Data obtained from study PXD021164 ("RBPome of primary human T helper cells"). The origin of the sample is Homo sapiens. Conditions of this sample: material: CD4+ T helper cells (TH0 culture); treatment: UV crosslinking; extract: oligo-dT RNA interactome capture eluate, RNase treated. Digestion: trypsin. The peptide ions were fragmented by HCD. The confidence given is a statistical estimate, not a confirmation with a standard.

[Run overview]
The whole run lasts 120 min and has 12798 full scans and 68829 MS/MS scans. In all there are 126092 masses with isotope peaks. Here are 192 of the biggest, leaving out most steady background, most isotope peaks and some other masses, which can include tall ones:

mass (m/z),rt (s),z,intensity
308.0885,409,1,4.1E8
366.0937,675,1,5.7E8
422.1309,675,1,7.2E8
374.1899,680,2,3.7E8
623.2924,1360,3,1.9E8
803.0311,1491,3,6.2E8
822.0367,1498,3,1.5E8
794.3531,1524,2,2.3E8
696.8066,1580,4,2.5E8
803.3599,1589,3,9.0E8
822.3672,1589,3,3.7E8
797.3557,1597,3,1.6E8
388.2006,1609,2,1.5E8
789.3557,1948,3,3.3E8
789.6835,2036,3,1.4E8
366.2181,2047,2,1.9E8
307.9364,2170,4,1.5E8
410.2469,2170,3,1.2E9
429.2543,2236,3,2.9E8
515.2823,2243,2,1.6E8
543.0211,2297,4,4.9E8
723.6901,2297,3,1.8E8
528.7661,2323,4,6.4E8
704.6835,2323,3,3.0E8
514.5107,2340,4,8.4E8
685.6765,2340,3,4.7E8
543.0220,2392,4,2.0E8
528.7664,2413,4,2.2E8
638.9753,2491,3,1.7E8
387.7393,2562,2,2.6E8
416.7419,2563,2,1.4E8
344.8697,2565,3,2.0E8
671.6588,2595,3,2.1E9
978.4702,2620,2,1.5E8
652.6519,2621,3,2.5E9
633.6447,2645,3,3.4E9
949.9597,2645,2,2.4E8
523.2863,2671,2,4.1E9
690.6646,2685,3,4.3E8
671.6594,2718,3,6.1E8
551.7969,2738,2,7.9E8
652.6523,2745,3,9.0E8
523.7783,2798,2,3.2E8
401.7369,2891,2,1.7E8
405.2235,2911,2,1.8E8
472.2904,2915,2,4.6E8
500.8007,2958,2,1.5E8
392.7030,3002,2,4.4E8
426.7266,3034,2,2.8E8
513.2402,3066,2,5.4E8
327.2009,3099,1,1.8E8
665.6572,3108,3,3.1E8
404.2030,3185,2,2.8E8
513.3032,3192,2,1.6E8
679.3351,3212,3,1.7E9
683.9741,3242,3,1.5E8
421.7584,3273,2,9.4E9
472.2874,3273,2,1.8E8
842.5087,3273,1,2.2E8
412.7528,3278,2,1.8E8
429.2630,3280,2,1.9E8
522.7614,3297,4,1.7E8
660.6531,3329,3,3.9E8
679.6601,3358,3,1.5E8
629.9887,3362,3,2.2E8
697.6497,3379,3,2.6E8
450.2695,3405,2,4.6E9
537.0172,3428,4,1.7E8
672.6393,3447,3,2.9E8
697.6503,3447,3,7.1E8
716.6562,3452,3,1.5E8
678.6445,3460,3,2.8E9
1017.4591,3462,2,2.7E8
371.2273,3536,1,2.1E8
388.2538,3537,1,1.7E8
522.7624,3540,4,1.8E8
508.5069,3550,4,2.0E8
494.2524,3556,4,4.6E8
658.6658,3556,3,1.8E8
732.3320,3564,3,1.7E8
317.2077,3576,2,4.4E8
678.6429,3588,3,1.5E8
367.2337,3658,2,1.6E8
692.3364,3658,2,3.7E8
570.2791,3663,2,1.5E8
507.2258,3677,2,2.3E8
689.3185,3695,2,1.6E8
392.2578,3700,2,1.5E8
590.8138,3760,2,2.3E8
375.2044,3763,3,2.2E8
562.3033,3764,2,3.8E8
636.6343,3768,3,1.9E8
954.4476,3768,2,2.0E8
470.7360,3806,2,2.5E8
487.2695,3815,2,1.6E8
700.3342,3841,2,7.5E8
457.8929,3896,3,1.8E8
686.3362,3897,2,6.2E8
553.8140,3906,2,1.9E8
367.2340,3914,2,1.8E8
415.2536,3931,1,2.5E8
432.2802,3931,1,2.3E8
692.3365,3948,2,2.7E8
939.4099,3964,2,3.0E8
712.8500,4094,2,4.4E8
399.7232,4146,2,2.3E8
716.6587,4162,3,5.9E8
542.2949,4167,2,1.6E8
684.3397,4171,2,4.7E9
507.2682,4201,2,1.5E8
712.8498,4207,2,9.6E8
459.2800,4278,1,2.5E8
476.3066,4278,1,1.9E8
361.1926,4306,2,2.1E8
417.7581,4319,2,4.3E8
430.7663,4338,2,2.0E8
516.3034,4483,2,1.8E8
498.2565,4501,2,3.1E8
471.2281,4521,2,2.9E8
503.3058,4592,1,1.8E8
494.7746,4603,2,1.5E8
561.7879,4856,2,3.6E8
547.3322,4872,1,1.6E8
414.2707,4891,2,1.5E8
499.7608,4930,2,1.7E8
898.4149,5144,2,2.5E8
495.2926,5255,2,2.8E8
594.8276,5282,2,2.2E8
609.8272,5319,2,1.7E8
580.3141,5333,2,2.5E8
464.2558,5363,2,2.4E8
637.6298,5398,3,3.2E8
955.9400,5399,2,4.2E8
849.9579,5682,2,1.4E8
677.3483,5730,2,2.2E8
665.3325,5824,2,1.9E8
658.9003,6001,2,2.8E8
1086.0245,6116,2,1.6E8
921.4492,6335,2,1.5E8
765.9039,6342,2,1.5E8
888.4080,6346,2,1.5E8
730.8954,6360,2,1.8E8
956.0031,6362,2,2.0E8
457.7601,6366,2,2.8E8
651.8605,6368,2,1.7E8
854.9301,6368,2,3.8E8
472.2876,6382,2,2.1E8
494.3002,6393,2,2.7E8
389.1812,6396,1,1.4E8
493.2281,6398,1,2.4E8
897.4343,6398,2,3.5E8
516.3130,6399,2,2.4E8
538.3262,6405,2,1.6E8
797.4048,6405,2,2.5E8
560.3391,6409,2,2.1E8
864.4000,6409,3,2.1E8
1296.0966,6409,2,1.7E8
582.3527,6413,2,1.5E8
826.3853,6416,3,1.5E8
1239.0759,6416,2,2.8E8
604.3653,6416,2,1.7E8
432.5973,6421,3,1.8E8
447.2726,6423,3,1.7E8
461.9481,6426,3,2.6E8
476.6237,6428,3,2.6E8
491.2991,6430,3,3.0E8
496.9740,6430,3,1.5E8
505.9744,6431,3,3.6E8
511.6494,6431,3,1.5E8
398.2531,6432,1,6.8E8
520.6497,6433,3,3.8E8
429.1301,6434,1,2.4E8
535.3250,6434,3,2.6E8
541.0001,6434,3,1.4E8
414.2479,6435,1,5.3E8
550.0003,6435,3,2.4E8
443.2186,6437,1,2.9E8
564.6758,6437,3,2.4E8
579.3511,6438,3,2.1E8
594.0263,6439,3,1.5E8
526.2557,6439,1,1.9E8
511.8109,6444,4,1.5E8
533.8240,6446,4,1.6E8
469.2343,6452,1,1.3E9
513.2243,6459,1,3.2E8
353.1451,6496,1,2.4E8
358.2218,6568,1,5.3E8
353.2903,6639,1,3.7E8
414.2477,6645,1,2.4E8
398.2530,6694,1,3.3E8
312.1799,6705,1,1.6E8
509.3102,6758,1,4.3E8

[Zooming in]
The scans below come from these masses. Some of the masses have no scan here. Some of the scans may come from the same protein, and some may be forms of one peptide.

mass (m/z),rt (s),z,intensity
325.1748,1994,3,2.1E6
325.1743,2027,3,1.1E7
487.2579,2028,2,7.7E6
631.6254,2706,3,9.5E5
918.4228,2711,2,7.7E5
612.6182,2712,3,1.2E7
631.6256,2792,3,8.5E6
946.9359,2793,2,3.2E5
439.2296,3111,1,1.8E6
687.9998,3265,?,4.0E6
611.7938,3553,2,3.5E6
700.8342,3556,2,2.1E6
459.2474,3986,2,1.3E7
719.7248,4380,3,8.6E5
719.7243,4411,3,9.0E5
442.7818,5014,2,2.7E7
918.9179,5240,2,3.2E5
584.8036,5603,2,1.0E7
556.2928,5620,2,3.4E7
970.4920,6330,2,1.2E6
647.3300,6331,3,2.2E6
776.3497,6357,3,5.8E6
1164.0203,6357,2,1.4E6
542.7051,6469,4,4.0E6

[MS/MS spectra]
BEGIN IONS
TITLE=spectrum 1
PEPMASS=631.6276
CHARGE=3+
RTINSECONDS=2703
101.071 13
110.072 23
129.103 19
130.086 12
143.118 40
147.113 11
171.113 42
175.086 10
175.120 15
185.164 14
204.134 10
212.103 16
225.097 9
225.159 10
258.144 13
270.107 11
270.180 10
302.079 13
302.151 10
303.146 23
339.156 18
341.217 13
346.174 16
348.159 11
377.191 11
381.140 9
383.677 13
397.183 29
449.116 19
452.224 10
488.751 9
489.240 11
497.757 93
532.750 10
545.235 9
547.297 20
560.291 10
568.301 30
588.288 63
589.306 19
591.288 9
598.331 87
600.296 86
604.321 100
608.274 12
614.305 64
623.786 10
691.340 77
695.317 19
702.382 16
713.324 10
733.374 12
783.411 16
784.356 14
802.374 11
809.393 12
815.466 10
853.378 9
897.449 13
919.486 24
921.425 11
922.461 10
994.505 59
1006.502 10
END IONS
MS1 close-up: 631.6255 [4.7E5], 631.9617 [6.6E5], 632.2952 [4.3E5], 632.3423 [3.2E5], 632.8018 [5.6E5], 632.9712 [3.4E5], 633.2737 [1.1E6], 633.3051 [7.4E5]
Best match: HSLNSSSASTTEPD[+57.0215]FQK
Probability: 0.40
Runners-up: other (confidence 0.60)
Ion assignments: Q immonium (101.071) | H immonium (110.072) | y1-H2O (129.103) | y1-NH3 (130.086) | y1 (147.113) | b2 (225.097) | y2-NH3 (258.144) | y5++ (346.174) | b7-H2O++ (348.159) | b8-H2O++ (383.677) | b4 (452.224) | b6-H2O (608.274) | y5 (691.340) | b7 (713.324) | b8 (784.356) | y6-H2O (802.374) | b9-H2O (853.378) | y7 (921.425)

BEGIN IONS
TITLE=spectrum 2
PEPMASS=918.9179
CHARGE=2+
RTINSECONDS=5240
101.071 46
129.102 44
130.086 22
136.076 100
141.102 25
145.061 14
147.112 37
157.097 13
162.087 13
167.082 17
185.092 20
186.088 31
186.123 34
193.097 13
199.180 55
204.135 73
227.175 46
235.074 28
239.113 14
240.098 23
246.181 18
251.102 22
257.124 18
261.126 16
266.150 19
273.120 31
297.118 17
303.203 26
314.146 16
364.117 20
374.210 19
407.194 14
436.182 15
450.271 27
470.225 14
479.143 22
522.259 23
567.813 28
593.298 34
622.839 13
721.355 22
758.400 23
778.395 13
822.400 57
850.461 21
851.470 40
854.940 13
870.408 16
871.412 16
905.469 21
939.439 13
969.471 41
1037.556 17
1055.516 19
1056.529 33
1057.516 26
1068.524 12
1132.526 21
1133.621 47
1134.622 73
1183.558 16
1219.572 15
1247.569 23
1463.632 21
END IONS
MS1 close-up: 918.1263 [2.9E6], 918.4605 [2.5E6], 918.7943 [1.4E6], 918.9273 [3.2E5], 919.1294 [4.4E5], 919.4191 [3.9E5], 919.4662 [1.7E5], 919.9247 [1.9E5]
Best match: LLM[+15.9949]SEDYFTQAM[+15.9949]EVK
Probability: 0.90
Ion assignments: Q immonium (101.071) | y1-H2O (129.102) | y1-NH3 (130.086) | Y immonium (136.076) | y1 (147.112) | a2 (199.180) | b2 (227.175) | y2 (246.181) | internal M[+15.9949]SE (364.117) | b3 (374.210) | internal M[+15.9949]SED (479.143) | y4 (522.259) | y5 (593.298) | y6 (721.355) | y7-CH4SO (758.400) | y7 (822.400) | y8-CH4SO (905.469) | y8 (969.471) | y9 (1132.526) | y10-CH4SO (1183.558) | y10 (1247.569) | y12 (1463.632)

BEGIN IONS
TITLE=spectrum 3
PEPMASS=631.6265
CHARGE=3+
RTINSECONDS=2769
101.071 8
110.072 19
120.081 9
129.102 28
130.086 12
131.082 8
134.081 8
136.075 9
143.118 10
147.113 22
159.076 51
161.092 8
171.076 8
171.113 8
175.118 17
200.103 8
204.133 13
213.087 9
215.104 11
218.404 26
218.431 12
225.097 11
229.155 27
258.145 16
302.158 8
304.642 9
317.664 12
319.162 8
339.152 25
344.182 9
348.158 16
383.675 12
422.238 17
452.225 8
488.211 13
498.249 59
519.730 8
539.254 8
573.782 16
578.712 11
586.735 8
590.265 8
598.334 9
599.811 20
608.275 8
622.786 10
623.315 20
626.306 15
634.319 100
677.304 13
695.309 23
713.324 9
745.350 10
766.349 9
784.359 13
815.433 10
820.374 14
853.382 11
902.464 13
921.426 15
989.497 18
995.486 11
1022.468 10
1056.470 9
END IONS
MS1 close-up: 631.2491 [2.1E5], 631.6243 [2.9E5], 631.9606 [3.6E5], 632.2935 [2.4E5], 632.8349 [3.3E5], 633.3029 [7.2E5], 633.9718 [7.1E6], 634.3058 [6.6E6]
Best match: HSLNSSSASTTE[+57.0215]PDFQK
Probability: 0.85
Runners-up: other (confidence 0.15)
Ion assignments: Q immonium (101.071) | H immonium (110.072) | F immonium (120.081) | y1-H2O (129.102) | y1-NH3 (130.086) | y1 (147.113) | b2 (225.097) | y2-NH3 (258.145) | b6-H2O++ (304.642) | y5++ (317.664) | b7-H2O++ (348.158) | b8-H2O++ (383.675) | y3 (422.238) | b4 (452.225) | internal PDFQ (488.211) | b5 (539.254) | b6-H2O (608.275) | y5 (634.319) | b7-H2O (695.309) | b7 (713.324) | b8-H2O (766.349) | b8 (784.359) | y6 (820.374) | b9-H2O (853.382) | y7 (921.426) | y8 (1022.468) | b11-NH3 (1056.470)

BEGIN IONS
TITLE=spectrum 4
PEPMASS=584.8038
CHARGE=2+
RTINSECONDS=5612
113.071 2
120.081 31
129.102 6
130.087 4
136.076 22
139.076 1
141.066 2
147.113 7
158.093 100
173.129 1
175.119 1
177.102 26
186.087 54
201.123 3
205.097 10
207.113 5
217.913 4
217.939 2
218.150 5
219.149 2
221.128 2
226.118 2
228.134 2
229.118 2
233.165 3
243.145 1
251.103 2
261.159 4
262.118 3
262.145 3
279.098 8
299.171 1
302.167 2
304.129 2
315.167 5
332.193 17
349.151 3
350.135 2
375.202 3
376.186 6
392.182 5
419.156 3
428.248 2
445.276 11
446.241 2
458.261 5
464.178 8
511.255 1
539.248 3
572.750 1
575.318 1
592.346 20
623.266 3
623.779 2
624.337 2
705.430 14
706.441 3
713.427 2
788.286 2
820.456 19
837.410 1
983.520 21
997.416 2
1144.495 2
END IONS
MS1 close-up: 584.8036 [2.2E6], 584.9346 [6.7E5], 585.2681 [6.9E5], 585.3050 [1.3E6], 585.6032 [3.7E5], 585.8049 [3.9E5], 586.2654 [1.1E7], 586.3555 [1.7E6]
Best match: [+57.0215]-GAYDIFLNAK
Probability: 0.70
Runners-up: other (confidence 0.30)
Ion assignments: F immonium (120.081) | y1-H2O (129.102) | y1-NH3 (130.087) | Y immonium (136.076) | y1 (147.113) | a2 (158.093) | b2 (186.087) | y2-NH3 (201.123) | y2 (218.150) | internal LN (228.134) | internal DI (229.118) | internal IF-CO (233.165) | internal YD-CO (251.103) | internal IF (261.159) | internal YD (279.098) | internal LNA (299.171) | y3-NH3 (315.167) | y3 (332.193) | b3 (349.151) | internal AYD (350.135) | internal FLN (375.202) | internal DIF (376.186) | internal YDI (392.182) | y4-NH3 (428.248) | y4 (445.276) | internal FLNA (446.241) | b4 (464.178) | internal YDIF (539.248) | y5-NH3 (575.318) | y5 (592.346) | y6 (705.430) | y7 (820.456) | b7 (837.410) | y8 (983.520)

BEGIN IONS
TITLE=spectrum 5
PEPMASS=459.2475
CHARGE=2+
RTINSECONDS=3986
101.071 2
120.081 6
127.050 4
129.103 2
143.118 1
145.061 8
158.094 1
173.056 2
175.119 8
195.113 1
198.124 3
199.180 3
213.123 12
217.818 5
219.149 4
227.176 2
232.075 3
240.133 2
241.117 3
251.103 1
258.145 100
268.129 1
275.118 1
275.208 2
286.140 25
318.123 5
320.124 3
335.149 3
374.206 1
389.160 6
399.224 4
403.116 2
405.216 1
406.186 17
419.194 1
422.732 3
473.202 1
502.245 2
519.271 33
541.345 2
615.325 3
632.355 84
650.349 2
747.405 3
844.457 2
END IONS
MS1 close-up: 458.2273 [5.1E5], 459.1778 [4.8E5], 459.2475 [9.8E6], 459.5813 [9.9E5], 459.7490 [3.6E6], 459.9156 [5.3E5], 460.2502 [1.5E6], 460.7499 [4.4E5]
Best match: [+57.0215]-DILIAC[+57.0215]R
Probability: 0.60
Runners-up: D[+57.0215]ILIAC[+57.0215]R (confidence 0.30)
Too few site-determining ions to place the modification firmly.
Ion assignments, taking the likeliest candidate: a1 (145.061) | y1-NH3 (158.094) | b1 (173.056) | y1 (175.119) | internal IL-CO (199.180) | internal IL (227.176) | internal AC[+57.0215] (232.075) | a2 (258.145) | b2-H2O (268.129) | b2 (286.140) | y2-NH3 (318.123) | y2 (335.149) | y3-NH3 (389.160) | b3 (399.224) | y3 (406.186) | y4-NH3 (502.245) | y4 (519.271) | y5-NH3 (615.325) | y5 (632.355)

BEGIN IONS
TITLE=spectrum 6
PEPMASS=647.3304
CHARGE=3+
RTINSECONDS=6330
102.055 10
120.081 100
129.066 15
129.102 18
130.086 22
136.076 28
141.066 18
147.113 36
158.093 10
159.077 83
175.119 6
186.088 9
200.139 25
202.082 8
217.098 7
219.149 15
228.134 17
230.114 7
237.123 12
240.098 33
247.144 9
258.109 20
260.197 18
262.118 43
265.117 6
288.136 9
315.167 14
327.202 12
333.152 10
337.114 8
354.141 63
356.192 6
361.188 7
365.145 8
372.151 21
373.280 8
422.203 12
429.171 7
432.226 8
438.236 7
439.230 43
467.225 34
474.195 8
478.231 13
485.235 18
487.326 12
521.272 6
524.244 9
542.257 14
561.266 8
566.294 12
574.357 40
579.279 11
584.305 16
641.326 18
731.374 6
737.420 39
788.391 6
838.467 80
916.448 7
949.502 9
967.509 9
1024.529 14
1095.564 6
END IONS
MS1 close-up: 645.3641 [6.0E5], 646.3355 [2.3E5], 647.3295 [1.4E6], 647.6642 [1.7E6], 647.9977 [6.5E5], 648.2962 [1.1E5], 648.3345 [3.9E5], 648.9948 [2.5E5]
Best match: EQNIVFNAE[+57.0215]TYSNLIK
Probability: 0.85
Runners-up: other (confidence 0.15)
Ion assignments: a1 (102.055) | F immonium (120.081) | y1-H2O (129.102) | y1-NH3 (130.086) | Y immonium (136.076) | y1 (147.113) | internal NA-CO (158.093) | internal NA (186.088) | internal NI-CO (200.139) | internal SN (202.082) | internal VF-CO (219.149) | internal NI (228.134) | a2 (230.114) | internal TY-CO (237.123) | b2-H2O (240.098) | internal VF (247.144) | b2 (258.109) | y2 (260.197) | internal FN (262.118) | internal TY (265.117) | internal SNL (315.167) | internal NIV (327.202) | b3-H2O (354.141) | internal QNI (356.192) | internal VFN (361.188) | internal YSN (365.145) | b3 (372.151) | y3 (373.280) | internal VFNA (432.226) | b4-H2O (467.225) | internal YSNL (478.231) | b4 (485.235) | y4 (487.326) | b5-H2O (566.294) | y5 (574.357) | b5 (584.305) | prec-H2O+++ (641.326) | b6 (731.374) | y6 (737.420) | y7 (838.467) | b8 (916.448) | y8 (1024.529) | y9 (1095.564)

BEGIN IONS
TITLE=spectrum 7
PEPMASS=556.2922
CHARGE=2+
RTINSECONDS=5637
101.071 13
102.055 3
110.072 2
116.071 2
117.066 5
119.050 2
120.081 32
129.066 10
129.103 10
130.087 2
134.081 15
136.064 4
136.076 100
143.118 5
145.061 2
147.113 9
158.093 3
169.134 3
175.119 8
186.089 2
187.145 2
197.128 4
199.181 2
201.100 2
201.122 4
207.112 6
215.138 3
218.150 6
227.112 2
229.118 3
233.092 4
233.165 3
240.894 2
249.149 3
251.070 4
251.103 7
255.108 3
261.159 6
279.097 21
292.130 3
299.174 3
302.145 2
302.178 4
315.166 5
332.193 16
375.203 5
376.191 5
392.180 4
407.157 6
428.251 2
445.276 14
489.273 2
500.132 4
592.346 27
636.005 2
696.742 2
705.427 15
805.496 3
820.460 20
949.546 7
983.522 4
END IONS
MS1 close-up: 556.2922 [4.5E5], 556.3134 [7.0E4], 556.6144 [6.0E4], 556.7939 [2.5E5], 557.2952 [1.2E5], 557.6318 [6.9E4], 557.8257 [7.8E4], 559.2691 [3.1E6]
Best match: GAYDIFLNAK
Probability: 0.99
Ion assignments: a2 (101.071) | F immonium (120.081) | b2 (129.066) | y1-H2O (129.103) | y1-NH3 (130.087) | Y immonium (136.076) | y1 (147.113) | internal NA-CO (158.093) | internal NA (186.089) | y2-NH3 (201.122) | y2 (218.150) | internal DI (229.118) | internal IF-CO (233.165) | internal YD-CO (251.103) | internal IF (261.159) | internal YD (279.097) | b3 (292.130) | internal LNA (299.174) | y3-NH3 (315.166) | y3 (332.193) | internal FLN (375.203) | internal YDI (392.180) | b4 (407.157) | y4-NH3 (428.251) | y4 (445.276) | internal DIFL (489.273) | y5 (592.346) | y6 (705.427) | y7 (820.460) | y8 (983.522)

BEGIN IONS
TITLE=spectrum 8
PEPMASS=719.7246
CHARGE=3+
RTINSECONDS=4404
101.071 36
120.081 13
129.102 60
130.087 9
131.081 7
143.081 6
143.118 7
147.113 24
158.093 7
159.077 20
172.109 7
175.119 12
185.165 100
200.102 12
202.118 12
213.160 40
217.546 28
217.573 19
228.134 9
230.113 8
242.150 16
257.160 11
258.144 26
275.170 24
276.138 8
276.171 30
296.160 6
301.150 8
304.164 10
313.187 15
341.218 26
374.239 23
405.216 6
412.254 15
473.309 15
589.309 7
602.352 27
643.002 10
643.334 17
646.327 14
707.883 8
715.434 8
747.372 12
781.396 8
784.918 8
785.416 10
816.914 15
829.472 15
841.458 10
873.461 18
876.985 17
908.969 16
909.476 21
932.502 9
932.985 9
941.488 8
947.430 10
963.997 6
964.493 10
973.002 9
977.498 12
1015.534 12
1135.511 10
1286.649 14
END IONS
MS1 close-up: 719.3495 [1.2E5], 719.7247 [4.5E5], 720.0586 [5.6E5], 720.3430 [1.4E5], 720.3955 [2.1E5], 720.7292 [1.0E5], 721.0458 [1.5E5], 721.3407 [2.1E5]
Best match: VIQALAM[+15.9949]KGDVE[+57.0215]NIEVVQK
Probability: 0.65
Runners-up: VIQALAM[+15.9949]KGD[+57.0215]VENIEVVQK (confidence 0.25)
Too few site-determining ions to place the modification firmly.
Ion assignments, taking the likeliest candidate: Q immonium (101.071) | y1-H2O (129.102) | y1-NH3 (130.087) | y1 (147.113) | internal QA-CO (172.109) | a2 (185.165) | internal QA (200.102) | b2 (213.160) | internal NI (228.134) | internal IQ (242.150) | y2-H2O (257.160) | y2-NH3 (258.144) | y2 (275.170) | internal M[+15.9949]K (276.138) | internal KGD (301.150) | internal IQA (313.187) | b3 (341.218) | y3 (374.239) | b4 (412.254) | y4 (473.309) | y5 (602.352) | y12++ (707.883) | y6 (715.434) | y13++ (781.396) | y14-CH4SO++ (784.918) | y14-CH4SO++ isotope (785.416) | y14++ (816.914) | y7 (829.472) | y15-CH4SO++ (841.458) | y15++ (873.461) | y16++ (908.969) | y16++ isotope (909.476) | b17-H2O++ (932.985) | y17-H2O++ (963.997) | y17-NH3++ (964.493) | y17++ (973.002) | y8 (1015.534) | y11 (1286.649)

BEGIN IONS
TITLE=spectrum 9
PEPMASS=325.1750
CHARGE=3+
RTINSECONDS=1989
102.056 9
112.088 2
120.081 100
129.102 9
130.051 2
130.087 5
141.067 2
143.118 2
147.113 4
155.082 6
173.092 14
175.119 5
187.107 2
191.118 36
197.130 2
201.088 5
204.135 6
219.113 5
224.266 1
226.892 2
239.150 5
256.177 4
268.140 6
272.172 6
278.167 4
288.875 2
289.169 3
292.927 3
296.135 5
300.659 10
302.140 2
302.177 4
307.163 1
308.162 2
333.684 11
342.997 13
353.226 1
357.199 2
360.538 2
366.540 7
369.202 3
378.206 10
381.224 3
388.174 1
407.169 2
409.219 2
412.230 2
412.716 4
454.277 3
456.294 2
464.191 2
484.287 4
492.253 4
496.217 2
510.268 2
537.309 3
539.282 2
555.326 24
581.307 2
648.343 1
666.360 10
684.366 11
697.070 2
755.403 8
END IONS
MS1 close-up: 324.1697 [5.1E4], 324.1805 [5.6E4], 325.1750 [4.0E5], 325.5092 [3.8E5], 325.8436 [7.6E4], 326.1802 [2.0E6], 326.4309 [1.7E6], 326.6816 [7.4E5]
Best match: AFAETH[+57.0215]IK
Probability: 0.75
Runners-up: other (confidence 0.25)
Ion assignments: E immonium (102.056) | F immonium (120.081) | y1-H2O (129.102) | y1-NH3 (130.087) | y1 (147.113) | internal AE-CO (173.092) | a2 (191.118) | internal AE (201.088) | b2 (219.113) | internal TH[+57.0215]-CO (268.140) | y4++ (278.167) | internal TH[+57.0215] (296.135) | y5-H2O++ (333.684) | y6-H2O++ (369.202) | y6++ (378.206) | internal TH[+57.0215]I (409.219) | y3 (454.277) | internal AETH[+57.0215] (496.217) | y4-H2O (537.309) | y4 (555.326) | y5-H2O (666.360) | y5 (684.366) | y6 (755.403)

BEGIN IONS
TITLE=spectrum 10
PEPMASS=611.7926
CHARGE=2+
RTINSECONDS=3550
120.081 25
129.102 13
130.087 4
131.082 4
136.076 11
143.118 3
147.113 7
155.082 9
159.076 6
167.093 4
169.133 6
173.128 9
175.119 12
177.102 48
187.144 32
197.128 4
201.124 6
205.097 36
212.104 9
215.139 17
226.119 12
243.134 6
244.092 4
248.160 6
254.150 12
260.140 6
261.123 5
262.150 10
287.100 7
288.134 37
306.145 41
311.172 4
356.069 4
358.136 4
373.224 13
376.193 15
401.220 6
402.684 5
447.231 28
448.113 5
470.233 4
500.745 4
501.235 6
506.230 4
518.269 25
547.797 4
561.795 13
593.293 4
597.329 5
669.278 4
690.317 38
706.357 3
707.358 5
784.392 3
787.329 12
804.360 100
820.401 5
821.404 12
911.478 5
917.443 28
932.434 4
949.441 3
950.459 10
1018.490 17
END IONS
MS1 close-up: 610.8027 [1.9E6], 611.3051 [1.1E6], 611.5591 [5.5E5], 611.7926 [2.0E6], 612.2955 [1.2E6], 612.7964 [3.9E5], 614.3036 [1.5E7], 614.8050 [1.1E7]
Best match: GFTLND[+57.0215]AANSR
Probability: 0.90
Ion assignments: F immonium (120.081) | y1 (175.119) | a2 (177.102) | internal TL-CO (187.144) | internal TL-H2O (197.128) | b2 (205.097) | internal TL (215.139) | internal D[+57.0215]A (244.092) | y2 (262.150) | internal ND[+57.0215] (287.100) | b3-H2O (288.134) | b3 (306.145) | internal ND[+57.0215]A (358.136) | y3 (376.193) | b4-H2O (401.220) | y7++ (402.684) | y4 (447.231) | y9-H2O++ (500.745) | y5 (518.269) | y6 (690.317) | y7-NH3 (787.329) | y7 (804.360) | y8 (917.443) | y9 (1018.490)

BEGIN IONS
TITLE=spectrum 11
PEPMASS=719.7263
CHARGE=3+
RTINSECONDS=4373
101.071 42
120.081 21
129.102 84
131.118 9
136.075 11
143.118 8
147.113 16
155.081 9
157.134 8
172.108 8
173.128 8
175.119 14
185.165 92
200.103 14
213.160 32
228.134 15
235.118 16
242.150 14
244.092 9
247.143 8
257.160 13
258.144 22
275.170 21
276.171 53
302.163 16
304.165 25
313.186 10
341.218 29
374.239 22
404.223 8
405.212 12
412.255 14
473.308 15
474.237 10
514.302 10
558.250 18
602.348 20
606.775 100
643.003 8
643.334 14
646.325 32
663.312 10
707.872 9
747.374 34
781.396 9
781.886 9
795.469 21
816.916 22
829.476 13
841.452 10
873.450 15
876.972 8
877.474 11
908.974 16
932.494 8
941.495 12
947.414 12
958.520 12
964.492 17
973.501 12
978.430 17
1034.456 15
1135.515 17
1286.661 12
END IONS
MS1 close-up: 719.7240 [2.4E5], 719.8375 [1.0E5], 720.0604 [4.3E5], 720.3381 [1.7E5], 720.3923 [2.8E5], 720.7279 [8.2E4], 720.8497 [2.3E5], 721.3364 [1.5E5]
Best match: VIQALAM[+15.9949]KGD[+57.0215]VENIEVVQK
Probability: 0.70
Runners-up: other (confidence 0.30)
Ion assignments: Q immonium (101.071) | y1-H2O (129.102) | y1 (147.113) | a2 (185.165) | b2 (213.160) | y2-H2O (257.160) | y2-NH3 (258.144) | y2 (275.170) | internal IQA (313.186) | b3 (341.218) | y3 (374.239) | b4 (412.255) | y4 (473.308) | y5 (602.348) | y12++ (707.872) | y13++ (781.396) | y14++ (816.916) | y7 (829.476) | y15++ (873.450) | y16-CH4SO++ (876.972) | y16-CH4SO++ isotope (877.474) | y16++ (908.974) | y8-NH3 (941.495) | y8 (958.520) | y17-NH3++ (964.492) | y11 (1286.661)

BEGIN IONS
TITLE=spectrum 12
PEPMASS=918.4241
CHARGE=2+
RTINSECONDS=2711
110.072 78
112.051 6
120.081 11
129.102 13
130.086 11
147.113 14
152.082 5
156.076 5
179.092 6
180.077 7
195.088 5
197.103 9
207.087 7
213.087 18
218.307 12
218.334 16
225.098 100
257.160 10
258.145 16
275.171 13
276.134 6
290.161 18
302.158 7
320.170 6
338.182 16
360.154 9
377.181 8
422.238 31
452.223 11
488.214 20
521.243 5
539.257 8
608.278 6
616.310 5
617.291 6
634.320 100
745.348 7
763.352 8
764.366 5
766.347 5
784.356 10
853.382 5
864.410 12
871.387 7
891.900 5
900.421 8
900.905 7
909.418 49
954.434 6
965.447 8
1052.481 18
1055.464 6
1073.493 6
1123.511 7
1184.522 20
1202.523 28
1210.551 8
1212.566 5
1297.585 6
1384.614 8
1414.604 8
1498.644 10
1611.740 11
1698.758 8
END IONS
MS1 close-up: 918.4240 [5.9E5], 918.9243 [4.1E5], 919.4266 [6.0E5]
Relative to scan 3, the neutral mass is about 57.02 Da lighter. Shared peaks include scan 3's b2, b4, b5, b8, y1, y3 and y5. Shifted by that mass: scan 3's y6 to 763.352, y7 to 864.410, y8 to 965.447.
Best match: HSLNSSSASTTEPDFQK
Probability: 0.99
Ion assignments: H immonium (110.072) | F immonium (120.081) | y1-H2O (129.102) | y1-NH3 (130.086) | y1 (147.113) | a2 (197.103) | b2-H2O (207.087) | internal PD (213.087) | b2 (225.098) | y2-H2O (257.160) | y2-NH3 (258.145) | y2 (275.171) | internal FQ (276.134) | b3-H2O (320.170) | b3 (338.182) | internal PDF (360.154) | y3 (422.238) | b4 (452.223) | internal PDFQ (488.214) | b5-H2O (521.243) | b5 (539.257) | b6-H2O (608.278) | y5-H2O (616.310) | y5-NH3 (617.291) | y5 (634.320) | y6-H2O (745.348) | y6 (763.352) | b8-H2O (766.347) | b8 (784.356) | b9-H2O (853.382) | y7 (864.410) | b9 (871.387) | prec-H2O++ (909.418) | b10-H2O (954.434) | y8 (965.447) | y9 (1052.481) | b11-H2O (1055.464) | b11 (1073.493) | y10 (1123.511) | b12-H2O (1184.522) | b12 (1202.523) | y11 (1210.551) | y12 (1297.585) | y13 (1384.614) | b14 (1414.604) | y14 (1498.644) | y15 (1611.740) | y16 (1698.758)

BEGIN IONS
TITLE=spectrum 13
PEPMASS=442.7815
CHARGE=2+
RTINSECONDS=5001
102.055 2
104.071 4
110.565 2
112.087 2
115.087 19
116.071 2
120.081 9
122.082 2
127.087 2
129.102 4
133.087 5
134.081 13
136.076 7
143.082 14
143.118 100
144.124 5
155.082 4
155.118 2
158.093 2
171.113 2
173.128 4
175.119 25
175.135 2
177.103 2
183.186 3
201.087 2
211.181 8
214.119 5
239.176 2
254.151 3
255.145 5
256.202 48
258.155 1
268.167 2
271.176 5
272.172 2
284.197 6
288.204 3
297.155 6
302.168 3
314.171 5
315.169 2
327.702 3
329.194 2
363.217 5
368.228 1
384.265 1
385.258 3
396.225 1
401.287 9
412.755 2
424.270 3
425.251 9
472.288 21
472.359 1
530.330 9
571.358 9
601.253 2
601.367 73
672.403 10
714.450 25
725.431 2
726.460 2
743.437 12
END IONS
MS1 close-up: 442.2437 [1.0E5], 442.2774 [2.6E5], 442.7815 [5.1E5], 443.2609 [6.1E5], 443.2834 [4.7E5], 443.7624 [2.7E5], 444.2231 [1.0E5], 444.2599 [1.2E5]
Best match: [+57.0215]-LLAEILR
Probability: 0.45
Runners-up: [+57.0215]-LLAELLR (confidence 0.45)
Mass alone cannot separate the I and L versions.
Ion assignments, taking the likeliest candidate: E immonium (102.055) | R-NH3 immonium (112.087) | a1 (143.118) | y1-NH3 (158.093) | b1 (171.113) | y1 (175.119) | internal AE (201.087) | a2 (256.202) | y2-NH3 (271.176) | b2 (284.197) | y2 (288.204) | internal LAE (314.171) | y3-NH3 (384.265) | y3 (401.287) | y4 (530.330) | y5 (601.367) | y6 (714.450)

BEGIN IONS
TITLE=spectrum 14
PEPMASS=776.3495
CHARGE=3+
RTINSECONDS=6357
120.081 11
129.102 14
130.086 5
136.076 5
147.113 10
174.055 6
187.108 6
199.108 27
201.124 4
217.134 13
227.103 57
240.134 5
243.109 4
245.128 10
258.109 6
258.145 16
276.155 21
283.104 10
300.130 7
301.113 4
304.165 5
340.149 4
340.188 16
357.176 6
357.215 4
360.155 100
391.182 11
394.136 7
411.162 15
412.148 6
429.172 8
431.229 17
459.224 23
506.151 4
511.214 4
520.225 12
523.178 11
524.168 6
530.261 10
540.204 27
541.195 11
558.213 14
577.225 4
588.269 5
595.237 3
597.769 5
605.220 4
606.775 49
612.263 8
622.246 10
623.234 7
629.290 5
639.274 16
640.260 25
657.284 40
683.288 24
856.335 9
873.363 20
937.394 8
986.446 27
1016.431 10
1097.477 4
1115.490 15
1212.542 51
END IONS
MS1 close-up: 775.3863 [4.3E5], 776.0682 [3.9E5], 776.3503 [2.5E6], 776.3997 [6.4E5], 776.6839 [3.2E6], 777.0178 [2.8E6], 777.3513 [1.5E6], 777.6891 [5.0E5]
Best match: EGNQEVPFDVPELW[+3.9949]YEDEK
Probability: 0.90
Ion assignments: F immonium (120.081) | y1-H2O (129.102) | y1-NH3 (130.086) | Y immonium (136.076) | y1 (147.113) | internal PE-CO (199.108) | internal PF-CO (217.134) | internal PE (227.103) | internal NQ (243.109) | internal PF (245.128) | internal QE (258.109) | y2-H2O (258.145) | y2 (276.155) | b3-H2O (283.104) | internal GNQ (300.130) | b3 (301.113) | internal LW[+3.9949] (304.165) | internal PEL (340.188) | internal QEV (357.176) | internal PFD (360.155) | y3 (391.182) | b4-H2O (411.162) | b4-NH3 (412.148) | b4 (429.172) | internal VPFD (459.224) | y4 (520.225) | internal PELW[+3.9949] (530.261) | b5-H2O (540.204) | b5 (558.213) | y9-H2O++ (597.769) | y9++ (606.775) | a6 (629.290) | b6-H2O (639.274) | b6-NH3 (640.260) | b6 (657.284) | y5 (683.288) | y6-NH3 (856.335) | y6 (873.363) | y7 (986.446) | b9 (1016.431) | b10 (1115.490) | b11 (1212.542)

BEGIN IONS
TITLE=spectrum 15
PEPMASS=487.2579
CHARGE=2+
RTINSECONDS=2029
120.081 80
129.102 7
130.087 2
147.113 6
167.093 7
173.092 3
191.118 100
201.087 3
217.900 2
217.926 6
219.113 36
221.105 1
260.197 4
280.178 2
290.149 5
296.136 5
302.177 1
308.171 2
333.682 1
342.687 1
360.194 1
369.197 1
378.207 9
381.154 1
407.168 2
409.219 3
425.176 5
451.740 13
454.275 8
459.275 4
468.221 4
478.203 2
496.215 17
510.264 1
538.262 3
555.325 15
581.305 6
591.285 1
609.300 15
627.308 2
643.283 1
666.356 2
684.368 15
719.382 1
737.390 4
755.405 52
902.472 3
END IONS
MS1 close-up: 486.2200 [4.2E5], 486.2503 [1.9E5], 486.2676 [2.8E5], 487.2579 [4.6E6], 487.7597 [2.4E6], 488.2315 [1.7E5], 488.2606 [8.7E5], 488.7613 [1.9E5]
Best match: AFAETH[+57.0215]IK
Probability: 0.90
Ion assignments: F immonium (120.081) | y1-H2O (129.102) | y1-NH3 (130.087) | y1 (147.113) | internal AE-CO (173.092) | a2 (191.118) | internal AE (201.087) | b2 (219.113) | y2 (260.197) | internal H[+57.0215]I-CO (280.178) | b3 (290.149) | internal TH[+57.0215] (296.136) | internal H[+57.0215]I (308.171) | y5-H2O++ (333.682) | y5++ (342.687) | y6-H2O++ (369.197) | y6++ (378.207) | internal ETH[+57.0215]-H2O (407.168) | internal TH[+57.0215]I (409.219) | internal ETH[+57.0215] (425.176) | y7++ (451.740) | y3 (454.275) | internal AETH[+57.0215] (496.215) | internal ETH[+57.0215]I (538.262) | y4 (555.325) | y5-H2O (666.356) | y5 (684.368) | y6-H2O (737.390) | y6 (755.405) | y7 (902.472)

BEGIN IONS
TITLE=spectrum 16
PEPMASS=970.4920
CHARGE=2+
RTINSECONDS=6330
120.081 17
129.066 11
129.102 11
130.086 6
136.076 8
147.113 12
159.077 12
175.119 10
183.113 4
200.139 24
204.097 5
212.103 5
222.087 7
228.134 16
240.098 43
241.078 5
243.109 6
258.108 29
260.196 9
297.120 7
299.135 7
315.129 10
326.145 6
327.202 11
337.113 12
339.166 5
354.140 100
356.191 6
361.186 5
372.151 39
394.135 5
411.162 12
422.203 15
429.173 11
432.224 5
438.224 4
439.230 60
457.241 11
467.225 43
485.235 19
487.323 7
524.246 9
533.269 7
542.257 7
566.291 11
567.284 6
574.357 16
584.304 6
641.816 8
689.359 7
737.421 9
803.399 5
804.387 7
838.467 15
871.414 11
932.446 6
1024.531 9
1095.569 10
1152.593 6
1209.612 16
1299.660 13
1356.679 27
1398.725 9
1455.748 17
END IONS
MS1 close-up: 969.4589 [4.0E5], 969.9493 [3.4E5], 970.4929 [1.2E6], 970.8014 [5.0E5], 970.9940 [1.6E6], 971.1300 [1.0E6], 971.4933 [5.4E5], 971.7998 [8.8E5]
The same neutral mass as scan 6, at another charge and at about the same time. The peaks in common include that scan's y1, y2, y4, y5, y6, y7, y8 and y9.
Best match: EQNIVFNAE[+57.0215]TYSNLIK
Probability: 0.90
Ion assignments: F immonium (120.081) | y1-H2O (129.102) | y1-NH3 (130.086) | Y immonium (136.076) | y1 (147.113) | internal NI-CO (200.139) | internal NI (228.134) | b2-H2O (240.098) | internal QN (243.109) | b2 (258.108) | y2 (260.196) | internal NIV (327.202) | b3-H2O (354.140) | internal QNI (356.191) | internal VFN (361.186) | b3 (372.151) | internal VFNA (432.224) | a4 (457.241) | b4-H2O (467.225) | b4 (485.235) | y4 (487.323) | b5-H2O (566.291) | y5 (574.357) | b5 (584.304) | y6 (737.421) | y7 (838.467) | y8 (1024.531) | y9 (1095.569) | y10 (1209.612) | y11 (1356.679) | y12 (1455.748)

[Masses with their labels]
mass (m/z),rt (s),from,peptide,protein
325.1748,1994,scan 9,AFAETH[+57.0215]IK (uncertain),"LRPPRC, if the peptide is right"
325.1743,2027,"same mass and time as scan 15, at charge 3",AFAETH[+57.0215]IK,LRPPRC
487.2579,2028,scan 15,AFAETH[+57.0215]IK,LRPPRC
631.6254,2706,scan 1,HSLNSSSASTTEPD[+57.0215]FQK (only a guess),"LRPPRC, if the peptide is right"
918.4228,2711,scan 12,HSLNSSSASTTEPDFQK,LRPPRC
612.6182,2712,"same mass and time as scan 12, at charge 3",HSLNSSSASTTEPDFQK,LRPPRC
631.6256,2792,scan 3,HSLNSSSASTTE[+57.0215]PDFQK,LRPPRC
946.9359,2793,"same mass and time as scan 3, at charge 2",HSLNSSSASTTE[+57.0215]PDFQK,LRPPRC
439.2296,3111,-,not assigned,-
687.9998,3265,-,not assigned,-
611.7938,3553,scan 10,GFTLND[+57.0215]AANSR,LRPPRC
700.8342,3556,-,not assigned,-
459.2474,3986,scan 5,[+57.0215]-DILIAC[+57.0215]R (site uncertain),LRPPRC
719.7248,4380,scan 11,VIQALAM[+15.9949]KGD[+57.0215]VENIEVVQK (uncertain),"LRPPRC, if the peptide is right"
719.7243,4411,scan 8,VIQALAM[+15.9949]KGDVE[+57.0215]NIEVVQK (site uncertain),LRPPRC
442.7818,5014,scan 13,[+57.0215]-LLAEILR (I or L uncertain),LRPPRC (or a close relative)
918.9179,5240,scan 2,LLM[+15.9949]SEDYFTQAM[+15.9949]EVK,LRPPRC
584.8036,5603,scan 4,[+57.0215]-GAYDIFLNAK (uncertain),"LRPPRC, if the peptide is right"
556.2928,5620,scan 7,GAYDIFLNAK,LRPPRC
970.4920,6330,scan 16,EQNIVFNAE[+57.0215]TYSNLIK,LRPPRC
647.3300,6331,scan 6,EQNIVFNAE[+57.0215]TYSNLIK,LRPPRC
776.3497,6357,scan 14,EGNQEVPFDVPELW[+3.9949]YEDEK,LRPPRC
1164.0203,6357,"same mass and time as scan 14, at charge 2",EGNQEVPFDVPELW[+3.9949]YEDEK,LRPPRC
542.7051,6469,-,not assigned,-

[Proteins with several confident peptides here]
- Scans 2, 3, 5, 6, 7, 8, 10, 12, 13, 14, 15 and 16: 10 peptides of Leucine-rich PPR motif-containing protein, mitochondrial (LRPPRC, P42704). These scans cover residues 995-1044, 1050-1109 and 1145-1163 of its 1394 residues. 1 of the peptides could also come from a close relative. Scans 1, 4, 9 and 11 may belong here too.